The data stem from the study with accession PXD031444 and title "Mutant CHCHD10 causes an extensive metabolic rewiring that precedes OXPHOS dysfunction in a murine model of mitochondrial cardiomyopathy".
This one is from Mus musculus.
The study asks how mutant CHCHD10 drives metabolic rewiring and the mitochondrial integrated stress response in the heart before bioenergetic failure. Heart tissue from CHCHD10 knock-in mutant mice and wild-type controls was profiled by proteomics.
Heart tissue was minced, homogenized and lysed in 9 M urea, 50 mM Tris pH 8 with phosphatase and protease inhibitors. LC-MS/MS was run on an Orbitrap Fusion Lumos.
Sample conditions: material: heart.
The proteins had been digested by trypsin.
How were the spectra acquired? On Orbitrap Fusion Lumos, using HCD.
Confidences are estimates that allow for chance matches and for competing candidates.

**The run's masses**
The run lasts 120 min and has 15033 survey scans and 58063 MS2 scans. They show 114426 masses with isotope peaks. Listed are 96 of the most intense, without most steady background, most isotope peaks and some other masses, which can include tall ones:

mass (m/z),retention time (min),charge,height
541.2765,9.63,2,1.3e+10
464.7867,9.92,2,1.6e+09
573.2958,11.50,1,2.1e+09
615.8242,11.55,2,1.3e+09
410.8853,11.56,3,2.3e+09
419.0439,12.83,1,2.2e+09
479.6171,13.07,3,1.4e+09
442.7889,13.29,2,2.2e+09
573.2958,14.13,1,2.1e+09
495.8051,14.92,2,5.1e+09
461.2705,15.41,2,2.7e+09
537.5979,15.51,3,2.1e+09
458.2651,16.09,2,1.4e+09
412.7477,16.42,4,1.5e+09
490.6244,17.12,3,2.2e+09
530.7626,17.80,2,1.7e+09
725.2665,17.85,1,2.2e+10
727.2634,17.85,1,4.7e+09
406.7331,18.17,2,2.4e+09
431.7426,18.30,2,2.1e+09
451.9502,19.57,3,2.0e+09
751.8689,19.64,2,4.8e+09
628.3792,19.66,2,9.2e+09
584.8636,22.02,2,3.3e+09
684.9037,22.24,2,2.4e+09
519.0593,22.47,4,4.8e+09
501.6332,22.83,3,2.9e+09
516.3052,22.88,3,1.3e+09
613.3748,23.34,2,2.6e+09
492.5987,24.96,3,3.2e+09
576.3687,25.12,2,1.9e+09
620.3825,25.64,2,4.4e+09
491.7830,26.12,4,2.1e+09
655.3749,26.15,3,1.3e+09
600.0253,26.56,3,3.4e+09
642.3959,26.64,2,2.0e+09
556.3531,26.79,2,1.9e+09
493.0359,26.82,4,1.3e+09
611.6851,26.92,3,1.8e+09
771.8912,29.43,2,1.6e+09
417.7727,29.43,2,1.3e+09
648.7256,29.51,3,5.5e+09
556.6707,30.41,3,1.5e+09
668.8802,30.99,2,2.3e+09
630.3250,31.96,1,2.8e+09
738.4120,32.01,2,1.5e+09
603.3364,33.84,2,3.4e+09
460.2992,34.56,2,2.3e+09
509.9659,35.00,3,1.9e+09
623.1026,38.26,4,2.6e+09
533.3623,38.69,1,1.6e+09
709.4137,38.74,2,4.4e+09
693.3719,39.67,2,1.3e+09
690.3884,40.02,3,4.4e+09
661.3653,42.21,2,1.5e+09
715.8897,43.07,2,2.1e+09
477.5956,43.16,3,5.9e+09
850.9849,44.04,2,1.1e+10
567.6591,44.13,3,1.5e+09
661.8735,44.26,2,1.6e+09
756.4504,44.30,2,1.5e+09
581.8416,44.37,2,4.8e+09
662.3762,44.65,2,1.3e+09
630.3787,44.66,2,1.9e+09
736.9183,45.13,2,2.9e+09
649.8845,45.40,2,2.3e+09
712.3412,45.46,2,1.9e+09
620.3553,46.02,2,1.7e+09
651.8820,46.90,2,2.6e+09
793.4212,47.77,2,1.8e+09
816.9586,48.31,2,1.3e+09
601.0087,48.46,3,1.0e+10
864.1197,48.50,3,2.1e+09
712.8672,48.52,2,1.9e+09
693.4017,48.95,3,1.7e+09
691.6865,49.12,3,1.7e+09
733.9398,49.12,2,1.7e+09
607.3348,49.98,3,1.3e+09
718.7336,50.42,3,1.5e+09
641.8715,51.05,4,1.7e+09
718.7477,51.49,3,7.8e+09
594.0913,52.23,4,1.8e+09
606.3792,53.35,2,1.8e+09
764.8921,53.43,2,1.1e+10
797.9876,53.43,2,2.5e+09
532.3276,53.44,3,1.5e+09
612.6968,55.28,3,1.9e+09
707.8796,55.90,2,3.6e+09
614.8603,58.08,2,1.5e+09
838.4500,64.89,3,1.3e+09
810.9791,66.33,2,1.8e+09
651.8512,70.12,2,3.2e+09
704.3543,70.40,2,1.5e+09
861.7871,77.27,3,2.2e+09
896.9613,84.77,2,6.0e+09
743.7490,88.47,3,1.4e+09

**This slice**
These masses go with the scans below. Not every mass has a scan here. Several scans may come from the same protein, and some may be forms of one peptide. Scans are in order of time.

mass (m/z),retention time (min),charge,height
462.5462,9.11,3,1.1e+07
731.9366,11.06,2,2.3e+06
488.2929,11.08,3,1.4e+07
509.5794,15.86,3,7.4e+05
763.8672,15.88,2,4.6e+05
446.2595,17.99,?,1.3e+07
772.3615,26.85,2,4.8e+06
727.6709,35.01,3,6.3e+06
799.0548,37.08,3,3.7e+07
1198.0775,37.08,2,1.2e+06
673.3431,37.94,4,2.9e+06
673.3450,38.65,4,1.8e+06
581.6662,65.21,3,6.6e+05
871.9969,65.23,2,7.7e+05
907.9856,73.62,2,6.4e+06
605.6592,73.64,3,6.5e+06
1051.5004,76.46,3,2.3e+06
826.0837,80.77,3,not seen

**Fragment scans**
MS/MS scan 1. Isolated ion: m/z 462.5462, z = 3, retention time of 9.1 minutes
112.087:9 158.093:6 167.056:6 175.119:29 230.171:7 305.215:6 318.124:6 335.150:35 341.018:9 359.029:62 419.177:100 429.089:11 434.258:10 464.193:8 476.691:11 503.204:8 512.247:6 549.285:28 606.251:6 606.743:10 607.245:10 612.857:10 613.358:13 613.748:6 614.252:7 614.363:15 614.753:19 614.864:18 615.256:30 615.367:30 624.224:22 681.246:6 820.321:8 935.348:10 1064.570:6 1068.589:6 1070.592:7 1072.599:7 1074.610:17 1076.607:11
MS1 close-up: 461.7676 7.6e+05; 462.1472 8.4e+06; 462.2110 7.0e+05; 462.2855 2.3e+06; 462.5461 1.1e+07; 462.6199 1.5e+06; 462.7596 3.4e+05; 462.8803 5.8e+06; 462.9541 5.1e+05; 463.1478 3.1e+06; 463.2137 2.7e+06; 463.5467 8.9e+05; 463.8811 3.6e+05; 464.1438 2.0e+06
Assigned peaks: 175.119 y1 +R, 335.150 y2 +C(cam), 464.193 y3 +E, 624.224 y4 +C(cam), 419.177 y6++ +GR, 476.691 y7++ +D, 434.258 b1 +(tmtpro)-E, 549.285 b2 +D, 158.093 y1-NH3, 318.124 y2-NH3, 820.321 y6-NH3, 935.348 y7-NH3, 503.204 internal GRC(cam)E, 112.087 imm. R-NH3, 305.215 intact tag
Possible sequences:
  (tmtpro)-EDGRC(cam)EC(cam)R 0.99
Source protein: a variant or close relative of Laminin subunit gamma-1 (Lamc1, P02468)

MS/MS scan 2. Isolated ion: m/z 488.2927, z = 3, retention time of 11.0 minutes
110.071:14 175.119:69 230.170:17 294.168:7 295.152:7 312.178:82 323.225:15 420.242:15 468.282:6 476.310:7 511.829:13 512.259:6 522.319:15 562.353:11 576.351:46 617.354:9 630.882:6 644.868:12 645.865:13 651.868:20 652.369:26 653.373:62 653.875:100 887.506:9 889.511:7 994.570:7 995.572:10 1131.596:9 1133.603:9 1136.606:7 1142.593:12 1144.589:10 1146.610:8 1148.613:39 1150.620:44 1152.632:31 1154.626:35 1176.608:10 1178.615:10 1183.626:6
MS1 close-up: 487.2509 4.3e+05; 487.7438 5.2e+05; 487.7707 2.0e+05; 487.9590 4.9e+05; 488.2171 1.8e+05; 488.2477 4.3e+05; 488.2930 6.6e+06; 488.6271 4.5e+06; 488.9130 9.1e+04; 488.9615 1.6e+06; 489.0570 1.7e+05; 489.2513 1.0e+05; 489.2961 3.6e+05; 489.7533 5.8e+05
Assigned peaks: 175.119 y1 +R, 312.178 y2 +H, 512.259 y4 +AE, 522.319 y6++ +K(tmtpro)V, 420.242 b1 +(tmtpro)-D, 476.310 b3++ +K(tmtpro)V, 511.829 b4++ +A, 576.351 b5++ +E, 294.168 y2-H2O, 295.152 y2-NH3, 110.071 imm. H
Possible sequences:
  (tmtpro)-DK(tmtpro)VAEHR 0.99
Source protein: a variant or close relative of Laminin subunit gamma-1 (Lamc1, P02468)

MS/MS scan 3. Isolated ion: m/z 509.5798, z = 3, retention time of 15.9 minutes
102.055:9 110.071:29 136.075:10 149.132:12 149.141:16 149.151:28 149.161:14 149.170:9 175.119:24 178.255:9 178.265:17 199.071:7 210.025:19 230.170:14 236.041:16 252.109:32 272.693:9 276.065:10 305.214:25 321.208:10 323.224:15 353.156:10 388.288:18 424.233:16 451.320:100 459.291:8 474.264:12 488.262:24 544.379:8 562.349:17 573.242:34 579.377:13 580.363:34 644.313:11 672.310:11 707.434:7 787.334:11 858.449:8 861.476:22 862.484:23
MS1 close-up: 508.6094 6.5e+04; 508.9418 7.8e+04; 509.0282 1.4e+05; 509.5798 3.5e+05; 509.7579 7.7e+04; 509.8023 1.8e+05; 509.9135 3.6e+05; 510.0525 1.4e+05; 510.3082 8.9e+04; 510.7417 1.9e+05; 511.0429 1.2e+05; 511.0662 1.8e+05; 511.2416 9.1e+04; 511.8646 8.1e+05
Assigned peaks: 451.320 y1 +K(tmtpro), 580.363 y2 +E, 252.109 b2 +HN, 353.156 b3 +T, 573.242 b5 +YG, 672.310 b6 +V, 787.334 b7 +D, 562.349 y2-H2O, 644.313 a6, 276.065 internal DC(cam), 102.055 imm. E, 110.071 imm. H, 136.075 imm. Y, 305.214 intact tag
Possible sequences:
  HNTYGVDC(cam)EK(tmtpro) 0.99
Source protein: Laminin subunit gamma-1 (Lamc1, P02468)

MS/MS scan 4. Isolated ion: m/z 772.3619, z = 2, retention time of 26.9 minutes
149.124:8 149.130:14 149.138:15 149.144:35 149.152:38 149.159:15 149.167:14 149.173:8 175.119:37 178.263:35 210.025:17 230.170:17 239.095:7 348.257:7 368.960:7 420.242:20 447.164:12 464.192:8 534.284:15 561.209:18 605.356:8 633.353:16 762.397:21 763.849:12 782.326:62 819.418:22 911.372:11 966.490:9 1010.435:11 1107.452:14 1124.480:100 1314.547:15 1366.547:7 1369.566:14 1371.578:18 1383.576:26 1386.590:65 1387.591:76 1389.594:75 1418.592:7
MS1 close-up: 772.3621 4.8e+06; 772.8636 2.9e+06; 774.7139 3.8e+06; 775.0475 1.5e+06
Assigned peaks: 175.119 y1 +R, 464.192 y3 +C(cam)E, 782.326 y6 +GFN, 911.372 y7 +E, 1010.435 y8 +V, 1124.480 y9 +N, 420.242 b1 +(tmtpro)-D, 534.284 b2 +N, 633.353 b3 +V, 762.397 b4 +E, 819.418 b5 +G, 966.490 b6 +F, 447.164 y3-NH3, 561.209 y4-NH3, 1107.452 y9-NH3, 605.356 a3, 763.849 p-NH3++
Possible sequences:
  (tmtpro)-DNVEGFNC(cam)ER 0.99
Source protein: Laminin subunit gamma-1 (Lamc1, P02468)

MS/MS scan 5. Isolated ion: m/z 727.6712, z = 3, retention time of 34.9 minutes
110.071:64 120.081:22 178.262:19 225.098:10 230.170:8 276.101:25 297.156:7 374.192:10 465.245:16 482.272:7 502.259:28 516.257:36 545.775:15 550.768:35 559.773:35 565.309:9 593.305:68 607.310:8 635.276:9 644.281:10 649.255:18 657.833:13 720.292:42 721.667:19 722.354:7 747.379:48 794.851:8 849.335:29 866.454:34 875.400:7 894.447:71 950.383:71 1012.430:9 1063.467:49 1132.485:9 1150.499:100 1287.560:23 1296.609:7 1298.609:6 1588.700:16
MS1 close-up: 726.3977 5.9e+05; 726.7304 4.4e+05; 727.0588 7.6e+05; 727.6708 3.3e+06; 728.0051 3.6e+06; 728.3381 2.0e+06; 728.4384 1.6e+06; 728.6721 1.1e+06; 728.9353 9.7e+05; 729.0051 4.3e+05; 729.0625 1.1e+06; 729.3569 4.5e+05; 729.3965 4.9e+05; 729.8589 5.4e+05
Assigned peaks: 276.101 y2 +PC(cam), 649.255 y5 +GC(cam)R, 720.292 y6 +A, 849.335 y7 +E, 950.383 y8 +T, 1063.467 y9 +L, 1150.499 y10 +S, 1287.560 y11 +H, 644.281 y11++, 1588.700 y14 +PGF, 794.851 y14++, 465.245 b1 +(tmtpro)-C(cam), 593.305 b2 +Q, 747.379 b4 +PG, 894.447 b5 +F, 516.257 b6++ +H, 559.773 b7++ +S, 875.400 b13++, 1132.485 y10-H2O, 635.276 y11-H2O++, 550.768 b7-H2O++, 607.310 b8-H2O++, 657.833 b9-H2O++, 722.354 b10-H2O++, 565.309 a2, 866.454 a5, 721.667 p-H2O+++, 225.098 internal HS, 110.071 imm. H, 120.081 imm. F
Possible sequences:
  (tmtpro)-C(cam)QPGFHSLTEAGC(cam)RPC(cam) 0.99
Source protein: Laminin subunit gamma-1 (Lamc1, P02468)

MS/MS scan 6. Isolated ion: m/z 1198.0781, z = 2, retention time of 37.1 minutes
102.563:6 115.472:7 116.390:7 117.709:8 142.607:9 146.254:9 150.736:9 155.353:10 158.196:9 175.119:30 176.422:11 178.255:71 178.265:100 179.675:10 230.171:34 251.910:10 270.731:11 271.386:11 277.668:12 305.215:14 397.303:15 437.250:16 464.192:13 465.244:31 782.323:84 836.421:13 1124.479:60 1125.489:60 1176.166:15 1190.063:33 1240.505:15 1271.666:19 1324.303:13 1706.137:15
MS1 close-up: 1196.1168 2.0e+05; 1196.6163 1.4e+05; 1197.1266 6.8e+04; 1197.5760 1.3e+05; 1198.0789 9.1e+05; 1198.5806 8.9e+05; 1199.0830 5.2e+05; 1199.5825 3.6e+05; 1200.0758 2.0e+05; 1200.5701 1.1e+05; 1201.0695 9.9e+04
Against scan 4, the neutral mass is about 851.43 Da heavier. Recurring here: that scan's y1, y3, y6 and y9. Shifted by that mass: scan 4's b1 to 1271.666 (b5 here).
Assigned peaks: 175.119 y1 +R, 464.192 y3 +C(cam)E, 782.323 y6 +GFN, 1124.479 y9 +NVE, 465.244 b1 +(tmtpro)-C(cam), 1271.666 b5, 437.250 a1, 305.215 intact tag, 1125.489 y9 13C
Possible sequences:
  (tmtpro)-C(cam)VC(cam)K(tmtpro)DNVEGFNC(cam)ER 0.90
Source protein: Laminin subunit gamma-1 (Lamc1, P02468)

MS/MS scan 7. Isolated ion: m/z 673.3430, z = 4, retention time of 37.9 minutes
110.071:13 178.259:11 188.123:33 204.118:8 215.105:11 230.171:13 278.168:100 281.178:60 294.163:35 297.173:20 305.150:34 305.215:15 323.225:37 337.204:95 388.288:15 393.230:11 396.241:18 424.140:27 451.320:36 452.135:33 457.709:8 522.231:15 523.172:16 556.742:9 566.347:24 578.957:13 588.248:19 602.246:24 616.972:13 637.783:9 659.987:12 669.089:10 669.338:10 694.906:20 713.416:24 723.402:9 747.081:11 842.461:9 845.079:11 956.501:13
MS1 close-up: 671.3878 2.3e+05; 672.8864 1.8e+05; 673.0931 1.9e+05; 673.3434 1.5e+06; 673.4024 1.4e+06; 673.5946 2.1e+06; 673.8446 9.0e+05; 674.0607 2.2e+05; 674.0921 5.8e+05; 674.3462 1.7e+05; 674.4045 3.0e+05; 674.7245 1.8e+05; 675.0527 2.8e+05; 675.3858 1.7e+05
Assigned peaks: 451.320 y1 +K(tmtpro), 566.347 y2 +D, 713.416 y3 +F, 842.461 y4 +E, 956.501 y5 +N, 694.906 y6++ +K(tmtpro), 457.709 b6++, 522.231 b7++ +E, 602.246 b8++ +C(cam), 578.957 b10+++ +VK(tmtpro), 616.972 b11+++ +N, 659.987 b12+++ +E, 669.089 p-NH3++++, 110.071 imm. H, 305.215 intact tag, 669.338 p-NH3++++ 13C
Possible sequences:
  (tmtpro)-C(cam)N(-nh3)GHASEC(cam)VK(tmtpro)NEFDK(tmtpro) 0.70
  something unlisted 0.30
Source protein: Laminin subunit gamma-1 (Lamc1, P02468), if the peptide is right

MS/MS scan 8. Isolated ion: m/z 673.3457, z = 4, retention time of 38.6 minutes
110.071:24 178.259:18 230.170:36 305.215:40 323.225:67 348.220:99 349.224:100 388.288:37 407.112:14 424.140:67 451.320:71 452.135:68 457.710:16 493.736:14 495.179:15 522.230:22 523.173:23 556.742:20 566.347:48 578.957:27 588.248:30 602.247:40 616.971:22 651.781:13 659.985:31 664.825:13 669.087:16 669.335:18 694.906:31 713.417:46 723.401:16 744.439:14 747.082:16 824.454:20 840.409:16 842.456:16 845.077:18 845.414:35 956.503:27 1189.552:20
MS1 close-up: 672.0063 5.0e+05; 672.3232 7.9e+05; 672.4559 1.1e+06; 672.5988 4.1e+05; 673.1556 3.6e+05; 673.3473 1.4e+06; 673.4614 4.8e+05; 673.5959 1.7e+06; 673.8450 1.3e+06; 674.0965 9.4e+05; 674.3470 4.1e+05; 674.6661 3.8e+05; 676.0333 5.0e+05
Assigned peaks: 451.320 y1 +K(tmtpro), 566.347 y2 +D, 713.417 y3 +F, 842.456 y4 +E, 956.503 y5 +N, 694.906 y6++ +K(tmtpro), 744.439 y7++ +V, 824.454 y8++ +C(cam), 457.710 b6++, 522.230 b7++ +E, 602.247 b8++ +C(cam), 651.781 b9++ +V, 578.957 b10+++ +K(tmtpro), 616.971 b11+++ +N, 659.985 b12+++ +E, 669.087 p-NH3++++, 110.071 imm. H, 305.215 intact tag, 669.335 p-NH3++++ 13C
Possible sequences:
  (tmtpro)-C(cam)N(-nh3)GHASEC(cam)VK(tmtpro)NEFDK(tmtpro) 0.70
  something unlisted 0.30
Source protein: Laminin subunit gamma-1 (Lamc1, P02468), if the peptide is right

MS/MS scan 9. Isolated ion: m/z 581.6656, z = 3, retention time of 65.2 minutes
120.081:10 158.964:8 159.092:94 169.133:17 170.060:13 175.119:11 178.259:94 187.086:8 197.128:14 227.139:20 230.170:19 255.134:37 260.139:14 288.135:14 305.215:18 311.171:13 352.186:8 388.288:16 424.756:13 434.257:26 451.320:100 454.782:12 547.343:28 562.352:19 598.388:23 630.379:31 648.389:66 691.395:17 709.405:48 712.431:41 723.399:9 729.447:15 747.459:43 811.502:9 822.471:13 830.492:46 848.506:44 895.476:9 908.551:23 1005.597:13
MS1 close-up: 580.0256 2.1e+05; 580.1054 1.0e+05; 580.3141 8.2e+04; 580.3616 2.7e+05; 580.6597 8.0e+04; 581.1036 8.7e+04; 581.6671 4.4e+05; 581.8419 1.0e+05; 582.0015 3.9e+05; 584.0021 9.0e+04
Assigned peaks: 451.320 y1 +K(tmtpro), 709.405 y3 +EE, 895.476 y4 +W, 434.257 b1 +(tmtpro)-E, 547.343 b2 +L, 648.389 b3 +T, 747.459 b4 +V, 848.506 b5 +T, 562.352 y2-H2O, 691.395 y3-H2O, 630.379 b3-H2O, 729.447 b4-H2O, 830.492 b5-H2O, 260.139 internal TW-CO, 288.135 internal TW, 159.092 imm. W, 305.215 intact tag
Possible sequences:
  (tmtpro)-ELTVTWEEK(tmtpro) 0.99
Source protein: Kinesin-like protein KIF13A (Kif13a, Q9EQW7)

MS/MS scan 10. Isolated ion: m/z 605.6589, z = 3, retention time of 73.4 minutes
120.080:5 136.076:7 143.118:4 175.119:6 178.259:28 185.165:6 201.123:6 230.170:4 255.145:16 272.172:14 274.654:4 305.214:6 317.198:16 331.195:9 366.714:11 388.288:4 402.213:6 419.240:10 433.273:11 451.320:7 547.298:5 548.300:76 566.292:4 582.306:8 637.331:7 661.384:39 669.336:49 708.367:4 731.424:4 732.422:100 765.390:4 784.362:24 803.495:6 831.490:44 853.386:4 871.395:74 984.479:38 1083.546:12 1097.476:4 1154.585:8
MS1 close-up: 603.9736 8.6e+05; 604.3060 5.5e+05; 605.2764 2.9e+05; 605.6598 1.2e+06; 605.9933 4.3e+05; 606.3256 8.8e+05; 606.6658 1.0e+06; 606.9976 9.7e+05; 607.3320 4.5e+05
Assigned peaks: 175.119 y1 +R, 272.172 y2 +P, 419.240 y3 +F, 582.306 y4 +Y, 669.336 y5 +S, 784.362 y6 +D, 871.395 y7 +S, 984.479 y8 +I, 1083.546 y9 +V, 1154.585 y10 +A, 433.273 b1 +(tmtpro)-Q, 548.300 b2 +D, 661.384 b3 +I, 732.422 b4 +A, 831.490 b5 +V, 255.145 y2-NH3, 402.213 y3-NH3, 853.386 y7-H2O, 803.495 a5, 201.123 internal IS, 120.080 imm. F, 136.076 imm. Y, 305.214 intact tag
Possible sequences:
  (tmtpro)-QDIAVISDSYFPR 0.99
Source protein: Laminin subunit gamma-1 (Lamc1, P02468)

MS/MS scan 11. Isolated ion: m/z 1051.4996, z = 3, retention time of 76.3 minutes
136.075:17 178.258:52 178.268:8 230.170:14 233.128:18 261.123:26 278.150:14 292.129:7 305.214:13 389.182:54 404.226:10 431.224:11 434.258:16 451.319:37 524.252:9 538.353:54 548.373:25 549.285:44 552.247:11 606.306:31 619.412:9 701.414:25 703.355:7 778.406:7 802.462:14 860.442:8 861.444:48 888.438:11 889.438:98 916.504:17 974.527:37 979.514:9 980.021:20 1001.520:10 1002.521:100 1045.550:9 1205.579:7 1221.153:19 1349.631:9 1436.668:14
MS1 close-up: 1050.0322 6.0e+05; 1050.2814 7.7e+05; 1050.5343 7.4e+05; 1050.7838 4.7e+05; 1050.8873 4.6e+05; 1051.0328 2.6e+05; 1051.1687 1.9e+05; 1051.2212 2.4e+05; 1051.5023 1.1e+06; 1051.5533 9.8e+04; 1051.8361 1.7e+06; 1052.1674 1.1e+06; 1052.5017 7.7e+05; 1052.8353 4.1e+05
Assigned peaks: 451.319 y1 +K(tmtpro), 538.353 y2 +S, 701.414 y3 +Y, 802.462 y4 +T, 916.504 y5 +N, 1045.550 y6 +E, 1205.579 y7 +C(cam), 1349.631 y9 +GS, 1436.668 y10 +S, 434.258 b1 +(tmtpro)-E, 549.285 b2 +D, 606.306 b3 +G, 703.355 b4 +P, 889.438 b5 +W, 1002.521 b6 +I, 861.444 a5, 974.527 a6, 233.128 internal PY-CO, 261.123 internal PY, 292.129 internal YQ, 389.182 internal PYQ, 552.247 internal PYQY, 136.075 imm. Y, 305.214 intact tag
Possible sequences:
  (tmtpro)-EDGPWIPYQYYSGSC(cam)ENTYSK(tmtpro) 0.99
Source protein: Laminin subunit gamma-1 (Lamc1, P02468)

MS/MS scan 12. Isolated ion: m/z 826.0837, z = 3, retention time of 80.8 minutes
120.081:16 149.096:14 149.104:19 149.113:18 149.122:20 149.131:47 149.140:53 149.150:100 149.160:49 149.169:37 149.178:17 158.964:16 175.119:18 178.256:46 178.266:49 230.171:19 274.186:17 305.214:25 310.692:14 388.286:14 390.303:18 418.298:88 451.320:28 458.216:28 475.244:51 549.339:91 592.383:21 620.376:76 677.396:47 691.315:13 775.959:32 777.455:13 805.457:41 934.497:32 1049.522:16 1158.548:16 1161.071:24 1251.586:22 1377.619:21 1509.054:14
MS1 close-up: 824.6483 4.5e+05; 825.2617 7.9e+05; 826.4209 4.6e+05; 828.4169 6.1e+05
Assigned peaks: -
Possible sequences: unassigned

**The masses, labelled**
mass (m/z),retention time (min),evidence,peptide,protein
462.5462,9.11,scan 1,(tmtpro)-EDGRC(cam)EC(cam)R,a variant or close relative of Lamc1
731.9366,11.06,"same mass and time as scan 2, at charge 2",(tmtpro)-DK(tmtpro)VAEHR,a variant or close relative of Lamc1
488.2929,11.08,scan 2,(tmtpro)-DK(tmtpro)VAEHR,a variant or close relative of Lamc1
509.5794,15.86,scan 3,HNTYGVDC(cam)EK(tmtpro),Lamc1
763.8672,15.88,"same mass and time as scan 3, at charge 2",HNTYGVDC(cam)EK(tmtpro),Lamc1
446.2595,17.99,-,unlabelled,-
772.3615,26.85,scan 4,(tmtpro)-DNVEGFNC(cam)ER,Lamc1
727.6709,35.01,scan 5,(tmtpro)-C(cam)QPGFHSLTEAGC(cam)RPC(cam),Lamc1
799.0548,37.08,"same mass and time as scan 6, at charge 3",(tmtpro)-C(cam)VC(cam)K(tmtpro)DNVEGFNC(cam)ER,Lamc1
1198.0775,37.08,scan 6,(tmtpro)-C(cam)VC(cam)K(tmtpro)DNVEGFNC(cam)ER,Lamc1
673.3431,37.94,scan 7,(tmtpro)-C(cam)N(-nh3)GHASEC(cam)VK(tmtpro)NEFDK(tmtpro) (uncertain),"Lamc1, if the peptide is right"
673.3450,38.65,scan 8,(tmtpro)-C(cam)N(-nh3)GHASEC(cam)VK(tmtpro)NEFDK(tmtpro) (uncertain),"Lamc1, if the peptide is right"
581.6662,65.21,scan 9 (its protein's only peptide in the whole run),(tmtpro)-ELTVTWEEK(tmtpro),Kif13a (rests on one peptide)
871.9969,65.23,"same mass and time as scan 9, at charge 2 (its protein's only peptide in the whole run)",(tmtpro)-ELTVTWEEK(tmtpro),Kif13a (rests on one peptide)
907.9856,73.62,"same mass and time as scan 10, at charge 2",(tmtpro)-QDIAVISDSYFPR,Lamc1
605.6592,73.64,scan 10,(tmtpro)-QDIAVISDSYFPR,Lamc1
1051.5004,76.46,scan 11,(tmtpro)-EDGPWIPYQYYSGSC(cam)ENTYSK(tmtpro),Lamc1
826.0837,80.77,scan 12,unlabelled,-

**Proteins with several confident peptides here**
- Scans 1, 2, 3, 4, 5, 6, 10 and 11: 8 peptides of Laminin subunit gamma-1 (Lamc1, P02468) or of its close relatives. Scans 7 and 8 may belong here too.